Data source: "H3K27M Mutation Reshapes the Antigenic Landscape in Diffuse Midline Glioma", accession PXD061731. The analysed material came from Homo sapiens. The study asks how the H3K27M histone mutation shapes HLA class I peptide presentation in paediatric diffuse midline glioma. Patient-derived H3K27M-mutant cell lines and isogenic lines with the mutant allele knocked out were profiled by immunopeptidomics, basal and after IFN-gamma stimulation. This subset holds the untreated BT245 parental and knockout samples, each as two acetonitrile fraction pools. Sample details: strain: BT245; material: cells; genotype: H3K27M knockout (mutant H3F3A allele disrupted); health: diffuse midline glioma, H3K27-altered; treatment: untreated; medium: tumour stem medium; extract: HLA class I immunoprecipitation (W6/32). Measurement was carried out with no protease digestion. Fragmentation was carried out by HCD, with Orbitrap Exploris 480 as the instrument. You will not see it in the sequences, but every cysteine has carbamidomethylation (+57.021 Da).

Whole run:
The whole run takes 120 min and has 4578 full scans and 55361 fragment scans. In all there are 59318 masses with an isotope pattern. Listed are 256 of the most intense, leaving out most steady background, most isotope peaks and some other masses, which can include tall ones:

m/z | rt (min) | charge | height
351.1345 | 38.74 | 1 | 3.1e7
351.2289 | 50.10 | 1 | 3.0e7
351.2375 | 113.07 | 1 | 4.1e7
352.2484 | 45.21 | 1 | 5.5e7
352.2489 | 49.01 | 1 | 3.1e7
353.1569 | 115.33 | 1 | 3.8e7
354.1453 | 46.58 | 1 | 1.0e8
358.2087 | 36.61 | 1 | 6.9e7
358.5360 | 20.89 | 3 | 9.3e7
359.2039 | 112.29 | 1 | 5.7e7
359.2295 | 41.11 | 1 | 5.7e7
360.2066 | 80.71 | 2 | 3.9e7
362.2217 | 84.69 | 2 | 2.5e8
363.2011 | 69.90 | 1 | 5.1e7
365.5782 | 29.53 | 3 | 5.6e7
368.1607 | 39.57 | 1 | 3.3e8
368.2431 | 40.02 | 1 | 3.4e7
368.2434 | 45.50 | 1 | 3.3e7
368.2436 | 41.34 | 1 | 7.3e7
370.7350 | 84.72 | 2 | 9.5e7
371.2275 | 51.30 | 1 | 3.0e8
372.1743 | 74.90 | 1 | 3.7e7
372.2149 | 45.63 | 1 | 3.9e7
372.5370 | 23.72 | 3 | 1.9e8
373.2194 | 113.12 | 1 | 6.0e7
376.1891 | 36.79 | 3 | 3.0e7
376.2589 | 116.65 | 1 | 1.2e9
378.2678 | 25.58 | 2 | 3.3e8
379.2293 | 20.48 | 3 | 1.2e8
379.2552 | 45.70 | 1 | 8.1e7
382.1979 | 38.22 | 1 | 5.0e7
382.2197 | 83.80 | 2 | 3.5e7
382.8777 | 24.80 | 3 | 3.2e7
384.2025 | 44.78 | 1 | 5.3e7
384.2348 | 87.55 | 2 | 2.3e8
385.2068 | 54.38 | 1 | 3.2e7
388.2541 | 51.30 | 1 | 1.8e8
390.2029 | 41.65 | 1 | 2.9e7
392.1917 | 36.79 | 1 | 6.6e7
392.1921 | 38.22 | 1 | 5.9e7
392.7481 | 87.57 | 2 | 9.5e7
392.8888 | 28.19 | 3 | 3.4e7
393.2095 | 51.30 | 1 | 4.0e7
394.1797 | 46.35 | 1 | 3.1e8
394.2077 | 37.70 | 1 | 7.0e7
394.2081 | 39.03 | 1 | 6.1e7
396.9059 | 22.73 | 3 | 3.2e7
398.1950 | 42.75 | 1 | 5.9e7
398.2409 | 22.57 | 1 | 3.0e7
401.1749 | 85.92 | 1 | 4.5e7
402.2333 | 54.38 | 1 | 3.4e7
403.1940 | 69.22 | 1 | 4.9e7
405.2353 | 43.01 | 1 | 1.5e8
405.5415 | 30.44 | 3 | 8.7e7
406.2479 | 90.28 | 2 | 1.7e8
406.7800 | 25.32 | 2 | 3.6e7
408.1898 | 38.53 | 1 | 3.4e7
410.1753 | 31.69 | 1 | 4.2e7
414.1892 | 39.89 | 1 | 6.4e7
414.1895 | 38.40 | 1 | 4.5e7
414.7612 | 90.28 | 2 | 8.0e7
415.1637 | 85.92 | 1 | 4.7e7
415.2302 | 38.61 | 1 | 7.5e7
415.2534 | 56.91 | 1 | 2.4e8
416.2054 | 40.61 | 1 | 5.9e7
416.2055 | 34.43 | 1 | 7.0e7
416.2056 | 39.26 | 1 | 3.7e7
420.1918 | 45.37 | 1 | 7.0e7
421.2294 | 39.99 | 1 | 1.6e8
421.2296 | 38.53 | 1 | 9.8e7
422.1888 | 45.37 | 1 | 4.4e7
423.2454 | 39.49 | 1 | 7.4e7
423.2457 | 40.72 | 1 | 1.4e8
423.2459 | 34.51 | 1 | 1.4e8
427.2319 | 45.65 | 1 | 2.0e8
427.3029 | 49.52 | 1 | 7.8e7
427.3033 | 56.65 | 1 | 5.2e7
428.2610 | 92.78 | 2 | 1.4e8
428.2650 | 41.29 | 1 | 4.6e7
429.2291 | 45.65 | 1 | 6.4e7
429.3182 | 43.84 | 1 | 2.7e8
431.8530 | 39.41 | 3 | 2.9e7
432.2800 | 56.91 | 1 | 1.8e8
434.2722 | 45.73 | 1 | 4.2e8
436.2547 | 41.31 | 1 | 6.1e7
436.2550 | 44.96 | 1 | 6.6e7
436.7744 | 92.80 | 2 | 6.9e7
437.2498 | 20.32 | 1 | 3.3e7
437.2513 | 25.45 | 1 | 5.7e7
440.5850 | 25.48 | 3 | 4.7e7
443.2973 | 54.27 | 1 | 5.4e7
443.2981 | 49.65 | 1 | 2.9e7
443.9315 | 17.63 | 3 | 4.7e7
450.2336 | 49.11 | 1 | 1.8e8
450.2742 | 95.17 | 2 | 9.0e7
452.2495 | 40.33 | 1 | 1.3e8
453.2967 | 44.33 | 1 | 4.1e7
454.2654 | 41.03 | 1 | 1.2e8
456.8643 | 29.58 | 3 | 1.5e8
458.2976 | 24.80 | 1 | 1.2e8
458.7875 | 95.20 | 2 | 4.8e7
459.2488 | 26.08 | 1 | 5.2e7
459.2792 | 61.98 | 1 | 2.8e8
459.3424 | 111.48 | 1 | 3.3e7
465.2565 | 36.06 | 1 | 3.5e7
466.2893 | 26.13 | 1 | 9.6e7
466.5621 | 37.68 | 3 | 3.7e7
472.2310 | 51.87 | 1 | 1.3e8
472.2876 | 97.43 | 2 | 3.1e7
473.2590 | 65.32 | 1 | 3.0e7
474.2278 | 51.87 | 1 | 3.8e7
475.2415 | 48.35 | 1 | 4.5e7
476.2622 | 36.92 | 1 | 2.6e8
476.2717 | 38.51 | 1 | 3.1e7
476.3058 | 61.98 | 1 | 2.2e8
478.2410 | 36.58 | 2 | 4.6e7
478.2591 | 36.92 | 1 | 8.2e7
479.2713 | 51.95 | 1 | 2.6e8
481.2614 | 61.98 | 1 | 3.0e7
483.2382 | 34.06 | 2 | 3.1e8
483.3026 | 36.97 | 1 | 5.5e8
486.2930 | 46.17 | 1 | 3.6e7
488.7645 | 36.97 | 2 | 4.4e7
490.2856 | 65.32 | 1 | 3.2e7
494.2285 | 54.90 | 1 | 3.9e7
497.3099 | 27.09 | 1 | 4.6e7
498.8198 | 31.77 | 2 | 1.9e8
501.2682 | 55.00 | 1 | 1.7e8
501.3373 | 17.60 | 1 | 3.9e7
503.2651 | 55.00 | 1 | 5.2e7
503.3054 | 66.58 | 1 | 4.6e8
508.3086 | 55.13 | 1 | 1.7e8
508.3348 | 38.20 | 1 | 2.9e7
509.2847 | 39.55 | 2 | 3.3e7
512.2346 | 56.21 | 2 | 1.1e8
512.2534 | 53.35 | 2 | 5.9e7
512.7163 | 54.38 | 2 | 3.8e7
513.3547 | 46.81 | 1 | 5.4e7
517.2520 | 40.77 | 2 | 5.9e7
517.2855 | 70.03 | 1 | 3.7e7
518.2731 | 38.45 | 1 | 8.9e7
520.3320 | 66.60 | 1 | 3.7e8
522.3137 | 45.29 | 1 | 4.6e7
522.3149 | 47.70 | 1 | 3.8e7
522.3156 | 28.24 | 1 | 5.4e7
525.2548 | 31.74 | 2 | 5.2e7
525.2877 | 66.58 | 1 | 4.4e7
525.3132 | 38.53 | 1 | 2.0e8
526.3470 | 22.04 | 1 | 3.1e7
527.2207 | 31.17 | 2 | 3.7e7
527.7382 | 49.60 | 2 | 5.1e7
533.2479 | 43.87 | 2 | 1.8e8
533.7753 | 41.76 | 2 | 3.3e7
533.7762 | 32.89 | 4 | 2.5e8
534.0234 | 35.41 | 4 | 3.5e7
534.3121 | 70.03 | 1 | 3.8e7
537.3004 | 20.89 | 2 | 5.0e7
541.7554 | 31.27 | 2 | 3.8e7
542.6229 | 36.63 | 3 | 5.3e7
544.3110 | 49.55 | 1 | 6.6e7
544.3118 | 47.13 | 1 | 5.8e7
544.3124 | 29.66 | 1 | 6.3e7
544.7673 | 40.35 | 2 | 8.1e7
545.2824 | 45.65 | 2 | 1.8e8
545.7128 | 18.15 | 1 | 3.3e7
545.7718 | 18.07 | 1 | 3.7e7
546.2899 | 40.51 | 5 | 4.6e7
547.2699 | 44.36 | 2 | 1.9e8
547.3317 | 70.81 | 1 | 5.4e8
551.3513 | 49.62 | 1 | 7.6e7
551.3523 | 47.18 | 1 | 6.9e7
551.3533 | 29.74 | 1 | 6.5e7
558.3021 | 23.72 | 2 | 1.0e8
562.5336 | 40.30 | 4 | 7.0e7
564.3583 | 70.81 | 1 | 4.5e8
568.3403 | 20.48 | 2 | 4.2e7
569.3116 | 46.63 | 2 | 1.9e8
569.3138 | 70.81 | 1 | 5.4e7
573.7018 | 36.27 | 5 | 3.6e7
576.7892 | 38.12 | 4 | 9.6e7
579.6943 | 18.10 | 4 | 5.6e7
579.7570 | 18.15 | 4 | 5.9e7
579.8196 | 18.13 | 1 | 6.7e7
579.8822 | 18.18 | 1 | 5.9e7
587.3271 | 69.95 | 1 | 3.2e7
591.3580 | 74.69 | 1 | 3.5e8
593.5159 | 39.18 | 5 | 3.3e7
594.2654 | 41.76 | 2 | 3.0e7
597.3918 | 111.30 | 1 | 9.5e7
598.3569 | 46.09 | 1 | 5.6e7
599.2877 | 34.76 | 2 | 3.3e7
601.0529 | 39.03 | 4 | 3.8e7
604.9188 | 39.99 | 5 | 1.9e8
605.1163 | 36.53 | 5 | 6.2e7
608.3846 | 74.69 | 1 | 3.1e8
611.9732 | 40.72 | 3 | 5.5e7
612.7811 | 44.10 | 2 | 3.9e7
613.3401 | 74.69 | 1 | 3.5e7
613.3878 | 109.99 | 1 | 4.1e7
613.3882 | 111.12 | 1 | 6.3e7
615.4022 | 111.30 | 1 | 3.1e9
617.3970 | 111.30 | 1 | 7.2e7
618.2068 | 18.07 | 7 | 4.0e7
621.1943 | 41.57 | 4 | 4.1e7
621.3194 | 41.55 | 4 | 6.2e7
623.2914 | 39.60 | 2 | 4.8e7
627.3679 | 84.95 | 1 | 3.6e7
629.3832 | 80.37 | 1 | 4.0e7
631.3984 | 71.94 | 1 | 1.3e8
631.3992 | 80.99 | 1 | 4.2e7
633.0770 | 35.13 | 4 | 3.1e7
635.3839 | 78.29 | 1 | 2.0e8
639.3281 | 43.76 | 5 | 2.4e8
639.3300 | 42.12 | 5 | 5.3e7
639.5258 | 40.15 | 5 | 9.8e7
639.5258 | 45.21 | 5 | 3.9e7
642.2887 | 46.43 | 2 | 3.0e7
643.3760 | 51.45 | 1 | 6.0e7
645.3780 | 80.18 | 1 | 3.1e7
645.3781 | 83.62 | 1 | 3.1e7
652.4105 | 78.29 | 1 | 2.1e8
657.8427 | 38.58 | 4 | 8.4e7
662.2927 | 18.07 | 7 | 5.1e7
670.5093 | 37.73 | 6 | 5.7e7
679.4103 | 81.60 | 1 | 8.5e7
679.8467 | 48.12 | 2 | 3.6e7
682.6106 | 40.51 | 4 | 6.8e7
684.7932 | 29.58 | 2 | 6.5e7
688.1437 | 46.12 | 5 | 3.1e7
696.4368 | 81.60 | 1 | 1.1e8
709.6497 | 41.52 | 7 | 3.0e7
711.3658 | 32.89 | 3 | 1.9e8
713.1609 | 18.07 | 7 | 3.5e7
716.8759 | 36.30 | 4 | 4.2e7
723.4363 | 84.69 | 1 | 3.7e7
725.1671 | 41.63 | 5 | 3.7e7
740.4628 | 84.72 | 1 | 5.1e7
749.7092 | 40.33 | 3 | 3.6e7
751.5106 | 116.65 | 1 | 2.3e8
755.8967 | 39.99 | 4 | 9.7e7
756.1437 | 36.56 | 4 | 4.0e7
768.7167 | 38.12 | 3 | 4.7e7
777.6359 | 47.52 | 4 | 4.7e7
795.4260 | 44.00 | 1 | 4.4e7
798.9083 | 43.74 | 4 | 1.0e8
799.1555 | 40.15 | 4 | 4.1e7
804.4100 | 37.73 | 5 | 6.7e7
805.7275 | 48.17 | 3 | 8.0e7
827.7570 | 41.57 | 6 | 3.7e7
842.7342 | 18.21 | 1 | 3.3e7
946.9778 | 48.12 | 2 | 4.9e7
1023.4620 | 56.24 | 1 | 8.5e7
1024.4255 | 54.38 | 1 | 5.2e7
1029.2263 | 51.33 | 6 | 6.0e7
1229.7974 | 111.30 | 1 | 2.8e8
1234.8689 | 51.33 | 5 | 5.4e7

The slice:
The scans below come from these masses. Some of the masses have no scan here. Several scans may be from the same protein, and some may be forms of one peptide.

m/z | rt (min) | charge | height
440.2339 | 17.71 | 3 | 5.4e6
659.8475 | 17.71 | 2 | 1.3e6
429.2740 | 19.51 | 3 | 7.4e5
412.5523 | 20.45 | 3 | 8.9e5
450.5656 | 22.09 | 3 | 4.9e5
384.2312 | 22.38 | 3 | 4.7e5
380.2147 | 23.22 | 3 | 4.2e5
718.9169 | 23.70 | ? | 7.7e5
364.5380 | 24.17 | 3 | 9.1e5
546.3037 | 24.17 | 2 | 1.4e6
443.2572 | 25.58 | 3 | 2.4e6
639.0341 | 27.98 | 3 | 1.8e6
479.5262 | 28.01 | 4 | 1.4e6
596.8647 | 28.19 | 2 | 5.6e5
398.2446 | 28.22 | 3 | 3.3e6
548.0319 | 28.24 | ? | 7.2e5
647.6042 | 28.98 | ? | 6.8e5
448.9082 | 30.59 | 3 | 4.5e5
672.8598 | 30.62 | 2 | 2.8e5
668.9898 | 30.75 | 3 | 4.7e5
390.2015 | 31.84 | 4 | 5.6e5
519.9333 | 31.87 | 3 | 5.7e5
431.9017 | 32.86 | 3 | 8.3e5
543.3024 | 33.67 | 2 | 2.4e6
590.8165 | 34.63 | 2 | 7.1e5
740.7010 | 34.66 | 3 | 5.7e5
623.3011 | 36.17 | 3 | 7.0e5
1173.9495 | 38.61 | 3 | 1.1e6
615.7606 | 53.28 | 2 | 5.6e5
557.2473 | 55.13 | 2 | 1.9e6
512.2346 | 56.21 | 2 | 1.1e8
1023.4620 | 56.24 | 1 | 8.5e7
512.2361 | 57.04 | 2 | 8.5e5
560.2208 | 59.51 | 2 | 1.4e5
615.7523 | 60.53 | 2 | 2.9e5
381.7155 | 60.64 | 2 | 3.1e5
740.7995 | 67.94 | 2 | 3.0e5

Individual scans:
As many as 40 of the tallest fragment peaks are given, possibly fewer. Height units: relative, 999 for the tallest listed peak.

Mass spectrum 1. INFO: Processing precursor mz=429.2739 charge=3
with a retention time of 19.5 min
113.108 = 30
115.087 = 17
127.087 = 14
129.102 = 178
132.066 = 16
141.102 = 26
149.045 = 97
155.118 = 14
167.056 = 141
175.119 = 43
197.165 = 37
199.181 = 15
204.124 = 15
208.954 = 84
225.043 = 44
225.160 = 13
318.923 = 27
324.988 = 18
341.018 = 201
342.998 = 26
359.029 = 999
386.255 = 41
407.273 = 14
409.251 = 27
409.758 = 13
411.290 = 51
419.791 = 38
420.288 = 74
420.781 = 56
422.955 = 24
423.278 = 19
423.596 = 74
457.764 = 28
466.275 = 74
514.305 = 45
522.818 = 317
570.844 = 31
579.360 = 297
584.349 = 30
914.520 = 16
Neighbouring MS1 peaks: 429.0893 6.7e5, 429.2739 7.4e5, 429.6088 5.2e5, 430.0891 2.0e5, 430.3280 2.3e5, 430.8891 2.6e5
Explained peaks: y1 (175.119); b2-NH3 (225.160); y7^2 (409.251); precursor-NH3^3 (423.596); y8-NH3^2 (457.764); y8^2 (466.275); y9-NH3^2 (514.305); y9^2 (522.818); y10-NH3^2 (570.844); y10^2 (579.360); y8-NH3 (914.520)
Peptide matches: {"KLLNSSKARLR": "99%"}

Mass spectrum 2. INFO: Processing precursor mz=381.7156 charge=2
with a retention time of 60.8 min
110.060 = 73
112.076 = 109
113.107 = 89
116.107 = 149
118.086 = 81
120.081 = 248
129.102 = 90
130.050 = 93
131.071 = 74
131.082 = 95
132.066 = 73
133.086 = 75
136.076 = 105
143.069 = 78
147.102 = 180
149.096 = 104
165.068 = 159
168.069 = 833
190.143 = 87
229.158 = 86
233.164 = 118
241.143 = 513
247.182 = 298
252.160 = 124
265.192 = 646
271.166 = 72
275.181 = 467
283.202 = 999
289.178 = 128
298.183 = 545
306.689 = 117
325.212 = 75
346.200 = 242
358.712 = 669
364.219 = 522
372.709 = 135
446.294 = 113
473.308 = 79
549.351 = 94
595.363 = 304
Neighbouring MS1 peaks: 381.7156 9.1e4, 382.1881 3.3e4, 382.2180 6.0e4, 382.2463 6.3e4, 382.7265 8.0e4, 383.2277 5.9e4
Explained peaks: no ion series assigned
Peptide matches: unknown

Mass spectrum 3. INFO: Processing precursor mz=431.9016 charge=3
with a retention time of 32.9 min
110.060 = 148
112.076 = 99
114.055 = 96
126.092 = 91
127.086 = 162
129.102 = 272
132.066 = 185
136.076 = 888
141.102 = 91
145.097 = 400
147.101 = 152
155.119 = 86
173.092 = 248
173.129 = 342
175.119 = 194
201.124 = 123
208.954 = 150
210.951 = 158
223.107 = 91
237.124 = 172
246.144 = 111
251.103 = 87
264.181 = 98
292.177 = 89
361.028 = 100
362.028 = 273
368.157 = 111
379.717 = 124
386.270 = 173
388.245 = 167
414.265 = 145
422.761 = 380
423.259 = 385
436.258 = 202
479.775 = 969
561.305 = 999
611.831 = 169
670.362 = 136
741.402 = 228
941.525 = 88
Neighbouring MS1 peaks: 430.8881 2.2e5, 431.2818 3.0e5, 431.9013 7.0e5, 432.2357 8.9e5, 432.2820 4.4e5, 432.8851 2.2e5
Explained peaks: imm. Y (136.076); a2 (145.097); b2 (173.092); internal SL-CO (173.129); y1 (175.119); internal SL (201.124); internal YS-CO (223.107); internal YS (251.103); y6^2 (379.717); y7^2 (436.258); y8^2 (479.775); y9^2 (561.305); y10^2 (611.831); y5-NH3 (670.362); y6-NH3 (741.402); y8-NH3 (941.525)
Peptide matches: {"ATYSLANERLR": "99%"}

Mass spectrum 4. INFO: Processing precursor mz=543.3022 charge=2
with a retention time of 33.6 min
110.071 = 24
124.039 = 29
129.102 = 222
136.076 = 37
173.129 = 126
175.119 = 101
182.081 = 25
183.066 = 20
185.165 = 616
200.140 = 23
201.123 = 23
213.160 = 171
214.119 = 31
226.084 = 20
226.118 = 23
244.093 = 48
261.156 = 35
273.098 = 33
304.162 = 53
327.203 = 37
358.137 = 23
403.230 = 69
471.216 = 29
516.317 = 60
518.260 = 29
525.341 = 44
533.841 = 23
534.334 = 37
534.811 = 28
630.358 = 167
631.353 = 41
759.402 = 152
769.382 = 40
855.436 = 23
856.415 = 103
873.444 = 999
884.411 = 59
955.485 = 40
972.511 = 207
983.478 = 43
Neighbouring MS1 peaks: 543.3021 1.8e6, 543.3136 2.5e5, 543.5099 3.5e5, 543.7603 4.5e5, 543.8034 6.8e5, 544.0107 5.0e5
Explained peaks: y1 (175.119); a2 (185.165); b2 (213.160); internal VN (214.119); internal NE-H2O (226.084); internal NE (244.093); y2 (304.162); b3 (327.203); internal NEN (358.137); y3 (403.230); y4 (516.317); y5 (630.358); y6 (759.402); y7-H2O (855.436); y7-NH3 (856.415); y7 (873.444); y8-NH3 (955.485); y8 (972.511)
Peptide matches: {"IVNENLVER": "99%"}

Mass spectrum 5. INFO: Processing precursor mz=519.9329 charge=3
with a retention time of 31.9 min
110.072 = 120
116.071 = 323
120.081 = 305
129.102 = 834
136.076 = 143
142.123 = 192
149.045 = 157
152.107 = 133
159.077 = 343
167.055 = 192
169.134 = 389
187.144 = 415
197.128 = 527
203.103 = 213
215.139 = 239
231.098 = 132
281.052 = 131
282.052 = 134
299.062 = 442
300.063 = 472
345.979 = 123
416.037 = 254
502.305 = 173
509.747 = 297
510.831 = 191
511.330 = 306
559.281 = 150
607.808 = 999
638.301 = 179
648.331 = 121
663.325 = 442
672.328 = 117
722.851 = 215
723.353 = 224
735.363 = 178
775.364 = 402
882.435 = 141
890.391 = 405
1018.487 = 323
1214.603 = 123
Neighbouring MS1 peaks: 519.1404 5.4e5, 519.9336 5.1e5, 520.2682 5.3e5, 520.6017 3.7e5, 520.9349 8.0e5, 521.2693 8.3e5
Explained peaks: imm. H (110.072); imm. Y (136.076); a2 (187.144); b2-H2O (197.128); internal TE-CO (203.103); b2 (215.139); internal TE (231.098); y7^2 (509.747); y8^2 (559.281); y9^2 (607.808); y4 (638.301); y10-H2O^2 (663.325); y10^2 (672.328); y11^2 (722.851); y11^2 isotope (723.353); y5 (775.364); y6 (890.391); y7 (1018.487); y9 (1214.603)
Peptide matches: {"LTEPVKDHNWRY": "99%"}

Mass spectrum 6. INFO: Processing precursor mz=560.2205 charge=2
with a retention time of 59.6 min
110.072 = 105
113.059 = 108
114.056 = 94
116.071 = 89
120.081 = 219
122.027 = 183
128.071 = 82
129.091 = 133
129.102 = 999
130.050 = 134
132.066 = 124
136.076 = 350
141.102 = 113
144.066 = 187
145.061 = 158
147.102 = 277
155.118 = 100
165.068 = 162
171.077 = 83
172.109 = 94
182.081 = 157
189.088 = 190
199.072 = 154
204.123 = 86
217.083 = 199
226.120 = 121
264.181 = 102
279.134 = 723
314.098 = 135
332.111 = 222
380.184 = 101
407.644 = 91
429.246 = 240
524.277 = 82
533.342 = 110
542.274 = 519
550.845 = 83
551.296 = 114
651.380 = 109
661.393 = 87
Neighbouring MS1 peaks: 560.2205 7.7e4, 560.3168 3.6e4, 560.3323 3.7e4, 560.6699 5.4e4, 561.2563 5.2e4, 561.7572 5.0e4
Explained peaks: imm. Y (136.076); y1 (182.081); a2 (189.088); b2-H2O (199.072); b2 (217.083); y2 (279.134); b3-H2O (314.098); b3 (332.111); y3 (380.184)
Peptide matches: {"DTDMYNTPY": "85%"}

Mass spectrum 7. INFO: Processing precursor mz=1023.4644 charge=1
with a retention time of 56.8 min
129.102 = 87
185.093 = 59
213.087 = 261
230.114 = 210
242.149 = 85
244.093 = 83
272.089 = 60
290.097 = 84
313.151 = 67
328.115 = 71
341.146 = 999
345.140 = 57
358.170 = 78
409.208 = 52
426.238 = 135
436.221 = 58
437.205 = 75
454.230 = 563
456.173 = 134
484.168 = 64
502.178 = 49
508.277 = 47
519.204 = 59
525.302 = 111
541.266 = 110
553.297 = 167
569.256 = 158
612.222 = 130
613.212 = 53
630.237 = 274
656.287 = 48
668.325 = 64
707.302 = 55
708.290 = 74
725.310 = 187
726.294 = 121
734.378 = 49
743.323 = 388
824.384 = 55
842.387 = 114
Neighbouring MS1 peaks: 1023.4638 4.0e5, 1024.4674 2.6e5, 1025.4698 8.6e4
Explained peaks: b3 (290.097); internal DPD (328.115); internal PDQ (341.146); internal PDQL (454.230); internal DPDQ (456.173); b5-H2O (484.168); b5 (502.178); internal PDQLV (553.297); b6-H2O (612.222); b6-NH3 (613.212); b6 (630.237); b7-H2O (725.310); b7-NH3 (726.294); y6 (734.378); b7 (743.323); b8-H2O (824.384); b8 (842.387)
Peptide matches: {"SSDPDQLVY": "99%"}

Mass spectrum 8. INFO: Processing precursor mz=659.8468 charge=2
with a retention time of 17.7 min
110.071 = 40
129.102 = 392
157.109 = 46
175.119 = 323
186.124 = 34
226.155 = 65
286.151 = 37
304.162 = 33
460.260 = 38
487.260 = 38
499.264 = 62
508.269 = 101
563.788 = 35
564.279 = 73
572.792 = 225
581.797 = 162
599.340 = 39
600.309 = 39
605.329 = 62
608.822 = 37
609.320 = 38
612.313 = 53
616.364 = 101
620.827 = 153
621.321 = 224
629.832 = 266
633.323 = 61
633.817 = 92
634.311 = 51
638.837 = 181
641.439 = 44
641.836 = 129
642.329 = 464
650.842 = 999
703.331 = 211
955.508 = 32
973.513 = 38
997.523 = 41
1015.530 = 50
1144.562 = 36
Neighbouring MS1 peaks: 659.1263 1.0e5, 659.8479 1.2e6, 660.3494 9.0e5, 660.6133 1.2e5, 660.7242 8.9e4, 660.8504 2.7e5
Explained peaks: imm. H (110.071); y1-H2O (157.109); y1 (175.119); y2-H2O (286.151); y2 (304.162); y3 (460.260); b7-H2O^2 (499.264); b7^2 (508.269); b8-H2O^2 (563.788); b8-NH3^2 (564.279); b8^2 (572.792); y8^2 (581.797); y4-NH3 (599.340); y4 (616.364); precursor-H2O^2 (650.842); b5 (703.331); b7-H2O (997.523); b7 (1015.530)
Peptide matches: {"RFFHDRRER": "99%"}

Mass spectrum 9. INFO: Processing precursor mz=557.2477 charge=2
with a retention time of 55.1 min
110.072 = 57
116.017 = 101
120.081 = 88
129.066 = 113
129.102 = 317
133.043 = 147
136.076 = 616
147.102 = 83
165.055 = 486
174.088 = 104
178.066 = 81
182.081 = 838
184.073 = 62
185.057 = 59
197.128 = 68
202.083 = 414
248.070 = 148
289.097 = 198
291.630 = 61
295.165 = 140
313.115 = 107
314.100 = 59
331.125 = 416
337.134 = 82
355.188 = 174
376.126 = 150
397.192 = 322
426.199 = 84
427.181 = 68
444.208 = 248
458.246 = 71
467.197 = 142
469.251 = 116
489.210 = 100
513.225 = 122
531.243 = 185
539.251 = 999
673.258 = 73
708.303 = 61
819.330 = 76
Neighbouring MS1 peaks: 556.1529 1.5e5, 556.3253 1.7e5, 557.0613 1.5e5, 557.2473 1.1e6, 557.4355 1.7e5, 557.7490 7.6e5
Explained peaks: imm. C(cam) (133.043); imm. Y (136.076); a2 (174.088); y1 (182.081); b2-H2O (184.073); b2-NH3 (185.057); b2 (202.083); internal SC (248.070); internal CQ (289.097); y2 (295.165); b3-H2O (313.115); b3-NH3 (314.100); b3 (331.125); internal SCQ (376.126); b4-H2O (426.199); b4-NH3 (427.181); b4 (444.208); internal LSCQ (489.210); b5-H2O (513.225); b5 (531.243); b6-H2O (673.258); b7 (819.330)
Peptide matches: {"NSELSCQLY": "99%"}

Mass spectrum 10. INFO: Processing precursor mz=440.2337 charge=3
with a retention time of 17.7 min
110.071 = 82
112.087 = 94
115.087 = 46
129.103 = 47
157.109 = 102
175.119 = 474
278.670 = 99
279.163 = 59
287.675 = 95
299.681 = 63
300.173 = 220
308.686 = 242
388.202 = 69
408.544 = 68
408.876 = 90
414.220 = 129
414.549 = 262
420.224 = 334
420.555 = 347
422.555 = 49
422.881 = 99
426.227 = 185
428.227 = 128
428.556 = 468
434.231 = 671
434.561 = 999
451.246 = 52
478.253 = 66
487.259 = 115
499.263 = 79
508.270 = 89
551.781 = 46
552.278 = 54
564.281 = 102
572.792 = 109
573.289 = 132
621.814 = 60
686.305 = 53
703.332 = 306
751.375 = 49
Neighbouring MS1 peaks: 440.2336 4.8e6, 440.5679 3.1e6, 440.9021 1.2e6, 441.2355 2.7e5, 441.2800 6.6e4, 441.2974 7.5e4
The same neutral mass as scan 8, at another charge and at about the same time. The peaks in common include scan 8's b5, b7^2, b8^2 and y1.
Explained peaks: imm. H (110.071); imm. R-NH3 (112.087); y1-H2O (157.109); y1 (175.119); y4-H2O^2 (299.681); y4-NH3^2 (300.173); y4^2 (308.686); y8^3 (388.202); precursor-H2O^3 (434.231); precursor-NH3^3 (434.561); b3 (451.246); b7-H2O^2 (499.263); b7^2 (508.270); b8-NH3^2 (564.281); b8^2 (572.792); y8-NH3^2 (573.289); b5-NH3 (686.305); b5 (703.332)
Peptide matches: {"RFFHDRRER": "98%"}

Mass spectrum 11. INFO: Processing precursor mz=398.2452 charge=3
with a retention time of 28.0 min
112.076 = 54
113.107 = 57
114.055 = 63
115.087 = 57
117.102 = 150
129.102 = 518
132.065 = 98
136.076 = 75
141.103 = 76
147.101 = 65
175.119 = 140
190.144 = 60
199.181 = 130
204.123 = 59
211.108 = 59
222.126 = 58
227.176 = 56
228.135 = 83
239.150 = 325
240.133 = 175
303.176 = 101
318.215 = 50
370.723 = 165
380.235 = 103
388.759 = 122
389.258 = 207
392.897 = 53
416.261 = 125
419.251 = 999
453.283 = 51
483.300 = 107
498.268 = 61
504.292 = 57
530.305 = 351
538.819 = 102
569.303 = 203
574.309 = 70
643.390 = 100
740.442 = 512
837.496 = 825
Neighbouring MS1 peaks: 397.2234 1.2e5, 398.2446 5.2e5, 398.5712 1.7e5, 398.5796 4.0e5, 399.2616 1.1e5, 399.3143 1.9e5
Explained peaks: y1 (175.119); b2-NH3 (211.108); b2 (228.135); y2 (303.176); y6^2 (370.723); y3 (416.261); y7^2 (419.251); b4 (453.283); y8^2 (483.300); y4 (530.305); y9-NH3^2 (538.819); y5 (643.390); y6 (740.442); y7 (837.496)
Peptide matches: {"VQKPPLNIQR": "99%"}

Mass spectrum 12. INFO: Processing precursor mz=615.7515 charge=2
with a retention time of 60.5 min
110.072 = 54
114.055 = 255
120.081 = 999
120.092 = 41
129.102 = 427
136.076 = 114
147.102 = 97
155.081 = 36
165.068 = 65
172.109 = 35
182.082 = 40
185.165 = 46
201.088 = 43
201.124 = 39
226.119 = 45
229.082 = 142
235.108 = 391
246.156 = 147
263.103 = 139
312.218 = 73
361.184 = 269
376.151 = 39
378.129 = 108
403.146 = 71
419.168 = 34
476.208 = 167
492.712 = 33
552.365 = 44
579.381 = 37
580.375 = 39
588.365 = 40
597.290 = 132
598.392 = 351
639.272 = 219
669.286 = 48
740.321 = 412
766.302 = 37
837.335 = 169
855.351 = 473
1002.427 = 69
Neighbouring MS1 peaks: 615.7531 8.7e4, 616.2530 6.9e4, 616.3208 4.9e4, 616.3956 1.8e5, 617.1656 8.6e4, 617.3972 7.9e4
Explained peaks: b1 (114.055); imm. F (120.081); imm. Y (136.076); a2 (201.088); b2 (229.082); internal DF-CO (235.108); y2 (246.156); internal DF (263.103); y3 (361.184); b3 (376.151); internal DFD (378.129); y7-H2O^2 (419.168); y4 (476.208); y8-H2O^2 (492.712); y5 (639.272); y6 (740.321); y7-H2O (837.335); y7 (855.351); y8 (1002.427)
Peptide matches: {"(ac)-ADFDTYDDRA": "99%"}

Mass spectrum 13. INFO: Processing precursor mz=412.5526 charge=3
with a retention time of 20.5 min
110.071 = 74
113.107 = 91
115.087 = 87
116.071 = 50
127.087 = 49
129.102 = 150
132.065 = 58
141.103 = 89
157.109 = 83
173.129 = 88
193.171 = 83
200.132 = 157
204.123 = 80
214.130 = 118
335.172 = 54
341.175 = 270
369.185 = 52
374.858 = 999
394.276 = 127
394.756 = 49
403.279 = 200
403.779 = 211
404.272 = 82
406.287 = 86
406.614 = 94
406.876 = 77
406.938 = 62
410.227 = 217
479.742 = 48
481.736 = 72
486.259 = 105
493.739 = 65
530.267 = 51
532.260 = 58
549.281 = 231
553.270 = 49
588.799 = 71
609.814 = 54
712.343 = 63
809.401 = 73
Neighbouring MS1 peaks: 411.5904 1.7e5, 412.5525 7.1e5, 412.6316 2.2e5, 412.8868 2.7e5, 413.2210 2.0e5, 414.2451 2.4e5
Explained peaks: b2^2 (157.109); b3^2 (214.130); precursor-NH3^3 (406.876); b3-NH3 (410.227); b7-NH3^2 (493.739); y4-NH3 (532.260); y4 (549.281); y5 (712.343); y6 (809.401)
Peptide matches: {"RRNPYCRTL": "99%"}

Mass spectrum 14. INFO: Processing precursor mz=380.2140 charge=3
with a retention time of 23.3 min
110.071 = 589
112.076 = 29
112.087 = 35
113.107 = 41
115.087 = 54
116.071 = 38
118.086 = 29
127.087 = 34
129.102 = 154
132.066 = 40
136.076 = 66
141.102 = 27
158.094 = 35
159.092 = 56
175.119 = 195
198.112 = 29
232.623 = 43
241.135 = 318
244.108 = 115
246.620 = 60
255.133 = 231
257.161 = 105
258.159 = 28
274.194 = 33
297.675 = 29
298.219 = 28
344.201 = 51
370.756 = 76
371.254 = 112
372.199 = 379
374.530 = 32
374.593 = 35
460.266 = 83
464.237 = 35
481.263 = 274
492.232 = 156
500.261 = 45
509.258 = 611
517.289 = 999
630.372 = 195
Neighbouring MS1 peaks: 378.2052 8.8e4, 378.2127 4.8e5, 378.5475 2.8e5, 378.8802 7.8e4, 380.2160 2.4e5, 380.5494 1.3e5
Explained peaks: imm. H (110.071); imm. R-NH3 (112.087); y1-NH3 (158.094); imm. W (159.092); y1 (175.119); internal GW (244.108); b4-NH3^2 (246.620); b4^2 (255.133); y2-NH3 (257.161); b2 (258.159); a3 (344.201); b3 (372.199); y3 (460.266); a4 (481.263); b4-NH3 (492.232); y4-NH3 (500.261); b4 (509.258); y4 (517.289); y5 (630.372)
Peptide matches: {"RTNHIGWVR": "99%"}

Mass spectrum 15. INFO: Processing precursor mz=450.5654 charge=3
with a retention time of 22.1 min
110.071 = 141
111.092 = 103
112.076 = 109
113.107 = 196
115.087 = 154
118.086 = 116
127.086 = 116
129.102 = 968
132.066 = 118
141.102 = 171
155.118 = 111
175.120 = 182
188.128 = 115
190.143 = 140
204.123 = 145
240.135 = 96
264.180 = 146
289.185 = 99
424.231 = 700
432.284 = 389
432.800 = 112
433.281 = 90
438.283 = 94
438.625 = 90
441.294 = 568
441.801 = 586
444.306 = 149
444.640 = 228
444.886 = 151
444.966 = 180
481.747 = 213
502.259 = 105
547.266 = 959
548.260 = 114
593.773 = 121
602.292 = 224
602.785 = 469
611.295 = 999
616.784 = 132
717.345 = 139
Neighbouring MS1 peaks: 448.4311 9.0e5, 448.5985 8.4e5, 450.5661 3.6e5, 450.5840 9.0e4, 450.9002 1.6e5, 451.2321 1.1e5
Explained peaks: y1 (175.120); b2-NH3 (240.135); y7^2 (424.231); precursor-NH3^3 (444.886); y8^2 (481.747); y4-NH3 (502.259); y9^2 (547.266); y10-H2O^2 (602.292); y10-NH3^2 (602.785); y10^2 (611.295); y6-NH3 (717.345)
Peptide matches: {"KQMDLNTGRMR": "99%"}

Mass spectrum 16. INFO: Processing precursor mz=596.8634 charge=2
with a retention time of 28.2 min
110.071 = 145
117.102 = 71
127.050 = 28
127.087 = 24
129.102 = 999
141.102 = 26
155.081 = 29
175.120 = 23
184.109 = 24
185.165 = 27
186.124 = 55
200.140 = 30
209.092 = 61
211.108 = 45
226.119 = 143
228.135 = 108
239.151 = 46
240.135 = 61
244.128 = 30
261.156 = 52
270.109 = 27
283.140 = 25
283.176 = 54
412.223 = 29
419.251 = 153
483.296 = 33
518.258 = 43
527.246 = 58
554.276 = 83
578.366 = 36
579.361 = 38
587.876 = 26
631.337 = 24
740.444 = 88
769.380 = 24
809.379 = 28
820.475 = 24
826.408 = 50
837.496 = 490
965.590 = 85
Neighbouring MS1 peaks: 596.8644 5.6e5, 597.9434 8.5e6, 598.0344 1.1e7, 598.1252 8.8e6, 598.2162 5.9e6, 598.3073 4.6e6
Same neutral mass as scan 11, at another charge and at about the same time. Recurring here: scan 11's b2, y1, y6, y7, y7^2 and y8^2.
Explained peaks: y1 (175.120); a2 (200.140); b2-NH3 (211.108); b2 (228.135); y7^2 (419.251); y8^2 (483.296); y6 (740.444); y7-NH3 (820.475); y7 (837.496); y8 (965.590)
Peptide matches: {"VQKPPLNIQR": "90%"}

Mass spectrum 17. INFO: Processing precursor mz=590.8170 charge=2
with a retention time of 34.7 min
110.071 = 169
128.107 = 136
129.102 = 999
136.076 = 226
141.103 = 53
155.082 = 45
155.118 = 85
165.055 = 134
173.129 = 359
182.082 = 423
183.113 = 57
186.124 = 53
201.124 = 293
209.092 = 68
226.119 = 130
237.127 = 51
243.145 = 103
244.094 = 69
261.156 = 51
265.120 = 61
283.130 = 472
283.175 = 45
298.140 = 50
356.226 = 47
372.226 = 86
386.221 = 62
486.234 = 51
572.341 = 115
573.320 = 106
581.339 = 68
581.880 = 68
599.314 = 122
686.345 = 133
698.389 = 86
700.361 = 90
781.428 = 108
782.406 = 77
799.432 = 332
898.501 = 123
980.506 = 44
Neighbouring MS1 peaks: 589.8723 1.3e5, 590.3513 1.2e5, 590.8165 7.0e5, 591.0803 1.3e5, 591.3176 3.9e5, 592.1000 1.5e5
Explained peaks: imm. Y (136.076); a2 (173.129); y1 (182.082); b2-H2O (183.113); b2 (201.124); internal NK (243.145); internal DQ (244.094); y2-H2O (265.120); y2 (283.130); b3-H2O (298.140); internal DQNK (486.234); b6 (686.345); b7-H2O (781.428); b7-NH3 (782.406); b7 (799.432); b8 (898.501); y8 (980.506)
Peptide matches: {"VTDQNKIVTY": "99%"}

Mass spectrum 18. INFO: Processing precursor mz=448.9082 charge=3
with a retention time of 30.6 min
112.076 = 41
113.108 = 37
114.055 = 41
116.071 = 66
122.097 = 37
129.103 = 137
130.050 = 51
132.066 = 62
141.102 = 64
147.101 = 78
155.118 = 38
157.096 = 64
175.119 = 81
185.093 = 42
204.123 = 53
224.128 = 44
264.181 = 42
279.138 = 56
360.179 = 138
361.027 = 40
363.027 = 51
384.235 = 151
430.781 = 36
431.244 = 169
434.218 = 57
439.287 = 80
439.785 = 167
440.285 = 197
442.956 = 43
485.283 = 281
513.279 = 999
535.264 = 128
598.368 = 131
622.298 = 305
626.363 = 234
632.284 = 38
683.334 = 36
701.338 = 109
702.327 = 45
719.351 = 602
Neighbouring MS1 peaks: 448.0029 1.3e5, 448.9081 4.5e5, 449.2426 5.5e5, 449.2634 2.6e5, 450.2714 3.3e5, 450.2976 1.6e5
Explained peaks: internal PS-CO (157.096); y1 (175.119); internal PS (185.093); y6^2 (360.179); b3 (384.235); y3 (434.218); a4 (485.283); b4 (513.279); y4 (535.264); a5 (598.368); y5 (622.298); b5 (626.363); y6-H2O (701.338); y6-NH3 (702.327); y6 (719.351)
Peptide matches: {"RINELPSTMQR": "99%"}

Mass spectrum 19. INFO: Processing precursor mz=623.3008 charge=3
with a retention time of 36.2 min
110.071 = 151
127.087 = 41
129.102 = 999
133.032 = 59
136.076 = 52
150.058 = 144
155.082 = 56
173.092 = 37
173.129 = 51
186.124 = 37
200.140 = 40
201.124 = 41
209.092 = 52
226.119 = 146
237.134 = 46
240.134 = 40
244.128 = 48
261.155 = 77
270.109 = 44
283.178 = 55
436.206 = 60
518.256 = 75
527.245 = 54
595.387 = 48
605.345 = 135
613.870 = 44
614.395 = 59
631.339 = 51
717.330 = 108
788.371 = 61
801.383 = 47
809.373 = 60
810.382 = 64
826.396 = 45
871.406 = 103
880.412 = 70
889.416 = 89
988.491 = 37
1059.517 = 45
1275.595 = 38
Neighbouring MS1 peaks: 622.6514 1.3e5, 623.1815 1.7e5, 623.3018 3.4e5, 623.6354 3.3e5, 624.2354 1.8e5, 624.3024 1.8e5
Explained peaks: imm. Y (136.076); y1 (150.058); internal GPA (226.119); b9-H2O^2 (436.206); b7 (717.330); b8 (788.371); b16-H2O^2 (801.383); y7 (809.373); b16^2 (810.382); b9-H2O (871.406); y8 (880.412); b9 (889.416); b10 (988.491); b11 (1059.517); b13 (1275.595)
Peptide matches: {"YRGPAGDATVASEKESVM": "90%"}

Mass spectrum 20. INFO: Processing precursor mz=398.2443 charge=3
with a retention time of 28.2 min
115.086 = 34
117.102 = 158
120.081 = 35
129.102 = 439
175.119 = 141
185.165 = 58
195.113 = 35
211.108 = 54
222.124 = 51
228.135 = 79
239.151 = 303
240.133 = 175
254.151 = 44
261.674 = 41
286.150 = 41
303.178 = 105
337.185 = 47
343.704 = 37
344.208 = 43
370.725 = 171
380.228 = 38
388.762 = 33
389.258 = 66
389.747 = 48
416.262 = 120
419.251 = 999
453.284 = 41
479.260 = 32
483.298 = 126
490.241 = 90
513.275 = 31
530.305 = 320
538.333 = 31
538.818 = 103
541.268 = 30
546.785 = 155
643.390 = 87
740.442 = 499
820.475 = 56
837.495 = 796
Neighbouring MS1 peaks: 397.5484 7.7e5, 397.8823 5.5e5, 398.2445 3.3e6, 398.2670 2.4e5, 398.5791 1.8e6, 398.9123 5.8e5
Same neutral mass as scan 16, at another charge and at about the same time. Shared peaks include scan 16's b2, y1, y6, y7, y7^2 and y8^2.
Explained peaks: y1 (175.119); internal PP (195.113); b2-NH3 (211.108); b2 (228.135); y2-NH3 (286.150); y2 (303.178); y6^2 (370.725); b7-H2O^2 (380.228); y3 (416.262); y7^2 (419.251); b4 (453.284); y8^2 (483.298); y4-NH3 (513.275); y4 (530.305); y9-NH3^2 (538.818); y5 (643.390); y6 (740.442); y7-NH3 (820.475); y7 (837.495)
Peptide matches: {"VQKPPLNIQR": "99%"}

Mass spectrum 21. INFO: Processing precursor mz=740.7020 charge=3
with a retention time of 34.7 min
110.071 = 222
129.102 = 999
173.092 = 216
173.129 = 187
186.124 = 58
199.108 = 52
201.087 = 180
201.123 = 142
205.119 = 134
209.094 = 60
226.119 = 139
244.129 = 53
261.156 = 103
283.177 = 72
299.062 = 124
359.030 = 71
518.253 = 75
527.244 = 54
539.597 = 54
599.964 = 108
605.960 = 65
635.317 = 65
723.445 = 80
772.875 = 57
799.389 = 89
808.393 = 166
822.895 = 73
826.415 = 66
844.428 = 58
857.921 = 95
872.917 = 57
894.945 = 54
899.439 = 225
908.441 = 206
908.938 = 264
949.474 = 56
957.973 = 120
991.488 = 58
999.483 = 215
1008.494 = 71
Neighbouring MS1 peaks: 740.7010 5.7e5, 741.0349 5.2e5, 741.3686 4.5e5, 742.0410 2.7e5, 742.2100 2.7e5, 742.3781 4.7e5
Explained peaks: imm. H (110.071); a2 (173.092); b2 (201.087); y2 (205.119); b6 (635.317); b15^2 (872.917); b16-H2O^2 (899.439); b16^2 (908.441); b16^2 isotope (908.938); b17-NH3^2 (949.474); b17^2 (957.973); b18-H2O^2 (999.483); b18^2 (1008.494)
Peptide matches: {"AEPTHVNEEKLEHETAVTVS": "90%"}

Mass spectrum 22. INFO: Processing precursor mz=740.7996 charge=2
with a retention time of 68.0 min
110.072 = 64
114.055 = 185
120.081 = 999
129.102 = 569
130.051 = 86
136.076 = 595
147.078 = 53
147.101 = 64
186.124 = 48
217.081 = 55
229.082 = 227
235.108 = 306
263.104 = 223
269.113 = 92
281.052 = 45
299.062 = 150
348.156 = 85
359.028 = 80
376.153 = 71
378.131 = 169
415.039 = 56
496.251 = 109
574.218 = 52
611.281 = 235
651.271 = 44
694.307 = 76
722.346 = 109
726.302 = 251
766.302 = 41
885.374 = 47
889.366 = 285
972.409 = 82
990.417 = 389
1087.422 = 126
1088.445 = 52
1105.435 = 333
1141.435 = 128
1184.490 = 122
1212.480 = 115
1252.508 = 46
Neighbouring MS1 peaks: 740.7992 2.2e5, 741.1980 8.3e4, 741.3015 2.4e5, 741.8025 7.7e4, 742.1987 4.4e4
Against scan 12, the neutral mass is about 250.10 Da heavier. The peaks in common include that scan's b1, b2 and b3. Shifted by that mass: that scan's y2 to 496.251 (y4 here), y3 to 611.281 (y5 here), y4 to 726.302 (y6 here), y5 to 889.366 (y7 here), y6 to 990.417 (y8 here).
Explained peaks: b1 (114.055); imm. F (120.081); imm. Y (136.076); internal DT (217.081); b2 (229.082); internal AY (235.108); internal DF (263.104); y2 (269.113); a3 (348.156); b3 (376.153); internal DFD (378.131); y4 (496.251); b5-H2O (574.218); y5 (611.281); y6 (726.302); y7 (889.366); y8-H2O (972.409); y8 (990.417); y9-H2O (1087.422); y9 (1105.435); b9 (1141.435); a10 (1184.490); b10 (1212.480); y10 (1252.508)
Peptide matches: {"(ac)-ADFDTYDDRAYS": "99%"}

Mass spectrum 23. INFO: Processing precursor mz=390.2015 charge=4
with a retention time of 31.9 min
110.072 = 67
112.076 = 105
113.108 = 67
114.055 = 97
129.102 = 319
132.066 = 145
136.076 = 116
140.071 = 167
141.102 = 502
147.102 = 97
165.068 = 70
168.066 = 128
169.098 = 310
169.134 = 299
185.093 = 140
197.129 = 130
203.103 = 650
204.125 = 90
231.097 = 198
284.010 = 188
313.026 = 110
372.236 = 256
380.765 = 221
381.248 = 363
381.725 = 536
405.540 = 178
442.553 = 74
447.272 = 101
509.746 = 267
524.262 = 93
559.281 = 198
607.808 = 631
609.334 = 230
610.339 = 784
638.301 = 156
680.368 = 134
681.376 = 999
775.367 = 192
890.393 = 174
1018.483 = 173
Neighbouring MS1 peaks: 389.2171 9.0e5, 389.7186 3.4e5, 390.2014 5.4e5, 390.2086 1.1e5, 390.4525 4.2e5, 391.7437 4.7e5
The same neutral mass as scan 5, at another charge and at about the same time. Recurring here: that scan's y4, y5, y6, y7, y7^2, y8^2 and y9^2.
Explained peaks: imm. H (110.072); imm. Y (136.076); b2-H2O (197.129); y9^3 (405.540); y7^2 (509.746); y3 (524.262); y8^2 (559.281); y9^2 (607.808); y4 (638.301); y5 (775.367); y6 (890.393); y7 (1018.483)
Peptide matches: {"LTEPVKDHNWRY": "99%"}

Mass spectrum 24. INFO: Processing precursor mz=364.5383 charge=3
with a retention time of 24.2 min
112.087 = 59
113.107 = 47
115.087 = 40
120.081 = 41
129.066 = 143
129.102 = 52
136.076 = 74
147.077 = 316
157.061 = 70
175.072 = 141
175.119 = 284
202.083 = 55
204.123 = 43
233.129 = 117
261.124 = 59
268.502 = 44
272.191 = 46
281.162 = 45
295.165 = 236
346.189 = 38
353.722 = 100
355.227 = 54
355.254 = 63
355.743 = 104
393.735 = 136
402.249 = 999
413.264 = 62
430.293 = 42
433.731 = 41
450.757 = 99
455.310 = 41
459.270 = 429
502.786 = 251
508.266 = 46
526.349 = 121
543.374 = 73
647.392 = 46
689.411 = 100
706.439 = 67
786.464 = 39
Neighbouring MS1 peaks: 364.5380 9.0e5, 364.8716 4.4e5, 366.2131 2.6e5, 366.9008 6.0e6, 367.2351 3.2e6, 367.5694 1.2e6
Explained peaks: imm. R-NH3 (112.087); imm. Y (136.076); a2 (147.077); b2-H2O (157.061); b2 (175.072); y1 (175.119); internal SN (202.083); internal PY-CO (233.129); internal PY (261.124); y6^3 (268.502); y4^2 (272.191); y5^2 (353.722); y6-NH3^2 (393.735); y6^2 (402.249); y3-NH3 (413.264); y3 (430.293); y7-NH3^2 (450.757); y7^2 (459.270); y8^2 (502.786); y4-NH3 (526.349); y4 (543.374); y5-NH3 (689.411); y5 (706.439); y6-NH3 (786.464)
Peptide matches: {"SSNPYLVRR": "99%"}

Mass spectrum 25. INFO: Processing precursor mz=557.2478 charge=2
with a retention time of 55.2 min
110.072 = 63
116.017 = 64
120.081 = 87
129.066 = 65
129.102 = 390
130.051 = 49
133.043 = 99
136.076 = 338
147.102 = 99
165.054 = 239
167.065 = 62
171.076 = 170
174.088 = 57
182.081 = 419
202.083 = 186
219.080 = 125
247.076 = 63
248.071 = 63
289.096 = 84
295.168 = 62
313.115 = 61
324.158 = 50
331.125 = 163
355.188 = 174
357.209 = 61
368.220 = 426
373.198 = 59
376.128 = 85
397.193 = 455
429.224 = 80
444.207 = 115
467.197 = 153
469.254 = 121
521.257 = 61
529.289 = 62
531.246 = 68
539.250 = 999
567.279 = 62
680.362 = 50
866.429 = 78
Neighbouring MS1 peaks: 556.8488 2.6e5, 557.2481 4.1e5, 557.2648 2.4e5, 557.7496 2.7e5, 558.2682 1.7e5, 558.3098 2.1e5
Same precursor as scan 9 and at about the same time. Shared peaks include scan 9's b2, b3, b4, b5, y1 and y2.
Explained peaks: imm. C(cam) (133.043); imm. Y (136.076); a2 (174.088); y1 (182.081); b2 (202.083); y2 (295.168); b3-H2O (313.115); b3 (331.125); internal SCQ (376.128); b4 (444.207); b5 (531.246)
Peptide matches: {"NSELSCQLY": "99%"}

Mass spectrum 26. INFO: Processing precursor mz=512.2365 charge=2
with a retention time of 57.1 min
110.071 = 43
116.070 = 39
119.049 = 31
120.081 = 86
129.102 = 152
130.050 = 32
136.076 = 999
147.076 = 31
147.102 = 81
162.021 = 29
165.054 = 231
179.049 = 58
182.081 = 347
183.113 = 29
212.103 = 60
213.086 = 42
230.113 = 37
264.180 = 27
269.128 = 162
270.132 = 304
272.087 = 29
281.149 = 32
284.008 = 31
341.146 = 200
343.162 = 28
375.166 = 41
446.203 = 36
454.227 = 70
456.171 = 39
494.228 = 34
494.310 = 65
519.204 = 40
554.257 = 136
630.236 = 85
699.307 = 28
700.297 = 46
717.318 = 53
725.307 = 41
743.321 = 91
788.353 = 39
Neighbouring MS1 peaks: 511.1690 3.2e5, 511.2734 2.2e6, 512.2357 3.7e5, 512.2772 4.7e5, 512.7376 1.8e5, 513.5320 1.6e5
Explained peaks: imm. Y (136.076); a2 (147.076); y1 (182.081); internal DP (213.086); b3-H2O (272.087); y2 (281.149); internal PDQ (341.146); internal PDQL (454.227); internal DPDQ (456.171); b6 (630.236); b7-H2O (725.307); b7 (743.321)
Peptide matches: {"SSDPDQLVY": "90%"}

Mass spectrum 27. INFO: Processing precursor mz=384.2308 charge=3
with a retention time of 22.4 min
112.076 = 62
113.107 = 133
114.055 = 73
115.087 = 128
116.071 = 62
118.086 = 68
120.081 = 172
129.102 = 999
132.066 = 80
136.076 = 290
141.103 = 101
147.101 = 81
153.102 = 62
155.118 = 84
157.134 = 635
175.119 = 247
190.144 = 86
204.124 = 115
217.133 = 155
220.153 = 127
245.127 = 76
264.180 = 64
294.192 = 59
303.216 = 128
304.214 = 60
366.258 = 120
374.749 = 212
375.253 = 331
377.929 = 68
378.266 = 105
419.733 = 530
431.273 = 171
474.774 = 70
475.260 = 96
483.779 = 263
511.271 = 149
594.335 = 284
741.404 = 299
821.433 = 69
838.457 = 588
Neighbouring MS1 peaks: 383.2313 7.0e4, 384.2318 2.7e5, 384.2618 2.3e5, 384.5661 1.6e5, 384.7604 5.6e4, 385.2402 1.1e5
Explained peaks: imm. F (120.081); imm. Y (136.076); a2 (157.134); y1 (175.119); internal PF-CO (217.133); internal PF (245.127); y2 (303.216); y6^2 (419.733); y3 (431.273); y7^2 (483.779); y4 (594.335); y5 (741.404); y6-NH3 (821.433); y6 (838.457)
Peptide matches: {"AIKPFYQKR": "99%"}

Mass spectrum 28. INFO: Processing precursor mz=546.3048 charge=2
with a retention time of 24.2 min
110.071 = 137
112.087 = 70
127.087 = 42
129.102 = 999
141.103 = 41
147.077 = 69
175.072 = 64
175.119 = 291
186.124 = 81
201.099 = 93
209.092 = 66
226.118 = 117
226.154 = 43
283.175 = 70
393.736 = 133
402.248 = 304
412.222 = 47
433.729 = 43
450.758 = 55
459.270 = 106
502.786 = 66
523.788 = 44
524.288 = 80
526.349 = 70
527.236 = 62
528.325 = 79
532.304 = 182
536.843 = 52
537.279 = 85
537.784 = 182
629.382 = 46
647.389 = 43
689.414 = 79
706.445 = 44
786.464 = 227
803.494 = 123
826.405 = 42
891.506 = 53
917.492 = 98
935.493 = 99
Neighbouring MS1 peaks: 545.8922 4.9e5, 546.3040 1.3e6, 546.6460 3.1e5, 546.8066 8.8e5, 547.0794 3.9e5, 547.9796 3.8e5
Same neutral mass as scan 24, in a different charge state and at about the same time. Recurring here: scan 24's b2, y1, y5, y6^2, y7^2 and y8^2.
Explained peaks: imm. R-NH3 (112.087); a2 (147.077); b2 (175.072); y1 (175.119); y6-NH3^2 (393.736); y6^2 (402.248); y7-NH3^2 (450.758); y7^2 (459.270); y8^2 (502.786); y4-NH3 (526.349); precursor-NH3^2 (537.784); internal PYLVR (629.382); y5-NH3 (689.414); y5 (706.445); y6-NH3 (786.464); y6 (803.494); b8 (917.492)
Peptide matches: {"SSNPYLVRR": "99%"}

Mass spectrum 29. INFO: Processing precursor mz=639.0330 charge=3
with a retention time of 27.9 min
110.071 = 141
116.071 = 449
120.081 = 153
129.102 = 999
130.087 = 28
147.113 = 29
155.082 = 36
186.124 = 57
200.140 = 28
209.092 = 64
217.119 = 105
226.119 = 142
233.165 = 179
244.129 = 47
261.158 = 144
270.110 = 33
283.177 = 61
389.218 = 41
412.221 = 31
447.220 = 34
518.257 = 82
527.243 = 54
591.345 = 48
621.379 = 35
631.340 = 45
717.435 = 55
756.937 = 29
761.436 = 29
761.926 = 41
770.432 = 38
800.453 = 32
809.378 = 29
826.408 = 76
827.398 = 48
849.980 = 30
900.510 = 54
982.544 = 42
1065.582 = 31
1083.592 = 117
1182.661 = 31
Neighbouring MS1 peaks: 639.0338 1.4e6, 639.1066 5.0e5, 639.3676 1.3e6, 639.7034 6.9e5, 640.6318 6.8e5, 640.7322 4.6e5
Explained peaks: y1 (116.071); imm. F (120.081); y2 (217.119); a2 (233.165); b2 (261.158); b3 (389.218); b6 (717.435); b13^2 (756.937); b14^2 (800.453); b15^2 (849.980); b16^2 (900.510); y10-H2O (1083.592)
Peptide matches: {"FLQTKVPQRSQKASVTP": "90%"}

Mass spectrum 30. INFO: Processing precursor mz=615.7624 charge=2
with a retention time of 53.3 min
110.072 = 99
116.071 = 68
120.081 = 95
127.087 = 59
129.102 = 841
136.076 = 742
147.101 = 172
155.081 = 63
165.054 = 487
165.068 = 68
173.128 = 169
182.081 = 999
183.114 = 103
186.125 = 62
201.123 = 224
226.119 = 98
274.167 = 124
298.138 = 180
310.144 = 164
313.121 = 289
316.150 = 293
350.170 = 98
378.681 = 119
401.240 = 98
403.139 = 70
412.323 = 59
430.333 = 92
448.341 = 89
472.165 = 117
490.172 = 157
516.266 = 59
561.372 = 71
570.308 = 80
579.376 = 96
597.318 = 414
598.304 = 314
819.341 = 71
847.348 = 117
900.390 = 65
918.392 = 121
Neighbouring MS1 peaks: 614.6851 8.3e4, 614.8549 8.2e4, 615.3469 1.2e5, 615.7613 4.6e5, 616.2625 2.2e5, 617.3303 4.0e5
Explained peaks: imm. Y (136.076); a2 (173.128); y1 (182.081); b2-H2O (183.114); b2 (201.123); b3-H2O (298.138); y2 (313.121); b3 (316.150); b5 (516.266); b10-H2O (900.390); b10 (918.392)
Peptide matches: {"VTDISGGCGAMY": "99%"}

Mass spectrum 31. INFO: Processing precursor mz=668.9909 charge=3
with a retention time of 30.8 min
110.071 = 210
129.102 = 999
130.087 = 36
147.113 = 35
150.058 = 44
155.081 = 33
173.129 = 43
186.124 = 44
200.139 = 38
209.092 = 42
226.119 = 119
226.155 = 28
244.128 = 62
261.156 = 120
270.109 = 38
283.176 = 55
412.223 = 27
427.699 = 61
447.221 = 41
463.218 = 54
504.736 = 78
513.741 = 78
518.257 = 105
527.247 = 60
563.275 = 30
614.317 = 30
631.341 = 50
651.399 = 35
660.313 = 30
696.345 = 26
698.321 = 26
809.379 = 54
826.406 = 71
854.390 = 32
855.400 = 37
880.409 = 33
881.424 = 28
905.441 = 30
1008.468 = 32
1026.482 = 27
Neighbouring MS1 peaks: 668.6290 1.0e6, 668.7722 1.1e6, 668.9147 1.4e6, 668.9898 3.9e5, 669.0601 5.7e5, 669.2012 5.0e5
Relative to scan 19, this peptide measures about 137.07 Da heavier. Recurring here: scan 19's y1, y7 and y8. Shifted by that mass: scan 19's b7 to 854.390 (b8 here), b9 to 1026.482 (b10 here).
Explained peaks: imm. H (110.071); y1 (150.058); internal GPA (226.119); b8^2 (427.699); b9^2 (463.218); b10-H2O^2 (504.736); b10^2 (513.741); b11^2 (563.275); b14-NH3^2 (698.321); y7 (809.379); b8 (854.390); y8 (880.409); b10-H2O (1008.468); b10 (1026.482)
Peptide matches: {"HYRGPAGDATVASEKESVM": "90%"}

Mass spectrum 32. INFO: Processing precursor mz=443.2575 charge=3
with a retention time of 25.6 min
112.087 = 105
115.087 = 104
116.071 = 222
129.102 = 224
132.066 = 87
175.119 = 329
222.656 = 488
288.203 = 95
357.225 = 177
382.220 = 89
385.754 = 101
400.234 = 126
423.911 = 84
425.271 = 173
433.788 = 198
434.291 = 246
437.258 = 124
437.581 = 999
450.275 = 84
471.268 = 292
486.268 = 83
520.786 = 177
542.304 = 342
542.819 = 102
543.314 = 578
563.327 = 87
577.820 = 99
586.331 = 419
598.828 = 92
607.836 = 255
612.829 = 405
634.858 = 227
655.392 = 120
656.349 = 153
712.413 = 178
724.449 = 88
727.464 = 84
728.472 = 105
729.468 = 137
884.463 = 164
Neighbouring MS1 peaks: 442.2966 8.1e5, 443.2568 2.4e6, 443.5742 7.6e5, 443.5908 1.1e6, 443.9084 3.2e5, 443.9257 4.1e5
Explained peaks: imm. R-NH3 (112.087); y1 (175.119); y3^2 (222.656); y2 (288.203); b3 (357.225); precursor-H2O^3 (437.258); precursor-NH3^3 (437.581); b4 (471.268); y8^2 (486.268); b9^2 (520.786); y4-NH3 (542.304); y9^2 (542.819); y10-NH3^2 (577.820); y10^2 (586.331); y5-NH3 (655.392); b6 (656.349); y6-NH3 (712.413); b8 (884.463)
Peptide matches: {"RSINQGLDRLR": "99%"}

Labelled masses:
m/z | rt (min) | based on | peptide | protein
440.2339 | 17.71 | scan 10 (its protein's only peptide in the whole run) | RFFHDRRER | MCM3AP (rests on one peptide)
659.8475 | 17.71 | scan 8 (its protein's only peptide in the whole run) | RFFHDRRER | MCM3AP (rests on one peptide)
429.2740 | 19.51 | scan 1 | KLLNSSKARLR | PLEC
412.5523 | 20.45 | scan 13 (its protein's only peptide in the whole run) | RRNPYCRTL | TMEM33 (rests on one peptide)
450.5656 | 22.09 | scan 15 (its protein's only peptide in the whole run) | KQMDLNTGRMR | BMS1 (rests on one peptide)
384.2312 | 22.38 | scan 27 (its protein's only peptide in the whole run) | AIKPFYQKR | PHRF1 (rests on one peptide)
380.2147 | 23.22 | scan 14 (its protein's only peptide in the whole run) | RTNHIGWVR | FMNL3 (or a close relative) (rests on one peptide)
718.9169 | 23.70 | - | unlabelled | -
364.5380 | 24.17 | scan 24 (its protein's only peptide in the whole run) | SSNPYLVRR | MTA2 (rests on one peptide)
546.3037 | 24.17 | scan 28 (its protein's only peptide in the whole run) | SSNPYLVRR | MTA2 (rests on one peptide)
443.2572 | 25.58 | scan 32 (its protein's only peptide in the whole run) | RSINQGLDRLR | LRPAP1 (rests on one peptide)
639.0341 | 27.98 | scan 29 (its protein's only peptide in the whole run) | FLQTKVPQRSQKASVTP | AK3 (rests on one peptide)
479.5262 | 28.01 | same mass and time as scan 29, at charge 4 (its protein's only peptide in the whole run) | FLQTKVPQRSQKASVTP | AK3 (rests on one peptide)
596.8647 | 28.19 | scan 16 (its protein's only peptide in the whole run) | VQKPPLNIQR | TROAP (rests on one peptide)
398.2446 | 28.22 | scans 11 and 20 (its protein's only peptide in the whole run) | VQKPPLNIQR | TROAP (rests on one peptide)
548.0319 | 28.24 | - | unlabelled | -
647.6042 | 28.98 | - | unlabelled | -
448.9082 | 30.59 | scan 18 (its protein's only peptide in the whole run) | RINELPSTMQR | NUMB (rests on one peptide)
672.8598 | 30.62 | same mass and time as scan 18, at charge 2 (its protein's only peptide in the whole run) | RINELPSTMQR | NUMB (rests on one peptide)
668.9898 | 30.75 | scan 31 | HYRGPAGDATVASEKESVM | SLC1A5
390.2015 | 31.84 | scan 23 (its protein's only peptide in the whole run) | LTEPVKDHNWRY | TRIM16 (rests on one peptide)
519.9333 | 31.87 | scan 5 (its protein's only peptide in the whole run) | LTEPVKDHNWRY | TRIM16 (rests on one peptide)
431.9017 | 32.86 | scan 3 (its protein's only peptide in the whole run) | ATYSLANERLR | MED11 (rests on one peptide)
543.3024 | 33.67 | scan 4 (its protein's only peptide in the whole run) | IVNENLVER | RRM2B (or a close relative) (rests on one peptide)
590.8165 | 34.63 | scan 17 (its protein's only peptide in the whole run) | VTDQNKIVTY | POLD3 (rests on one peptide)
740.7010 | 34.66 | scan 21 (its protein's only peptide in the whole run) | AEPTHVNEEKLEHETAVTVS | AKAP12 (rests on one peptide)
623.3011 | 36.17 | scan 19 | YRGPAGDATVASEKESVM | SLC1A5
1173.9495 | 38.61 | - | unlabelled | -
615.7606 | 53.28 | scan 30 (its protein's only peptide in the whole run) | VTDISGGCGAMY | BOLA3 (rests on one peptide)
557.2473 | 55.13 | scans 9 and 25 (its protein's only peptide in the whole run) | NSELSCQLY | TYMS (rests on one peptide)
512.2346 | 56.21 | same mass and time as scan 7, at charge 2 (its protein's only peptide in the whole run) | SSDPDQLVY | ITGA7 (rests on one peptide)
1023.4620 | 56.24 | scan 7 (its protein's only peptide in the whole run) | SSDPDQLVY | ITGA7 (rests on one peptide)
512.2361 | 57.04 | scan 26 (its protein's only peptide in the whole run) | SSDPDQLVY | ITGA7 (rests on one peptide)
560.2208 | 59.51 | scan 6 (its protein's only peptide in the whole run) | DTDMYNTPY | SORBS2 (rests on one peptide)
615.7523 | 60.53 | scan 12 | (ac)-ADFDTYDDRA | EIF4H
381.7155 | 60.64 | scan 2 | unlabelled | -
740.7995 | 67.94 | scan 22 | (ac)-ADFDTYDDRAYS | EIF4H

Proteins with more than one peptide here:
- Scans 12 and 22: 2 peptides of Eukaryotic translation initiation factor 4H (EIF4H, Q15056). These scans cover residues 2-13 of its 248 residues.
- Scans 19 and 31: 2 peptides of Neutral amino acid transporter B(0) (SLC1A5, Q15758). These scans cover residues 523-541 of its 541 residues.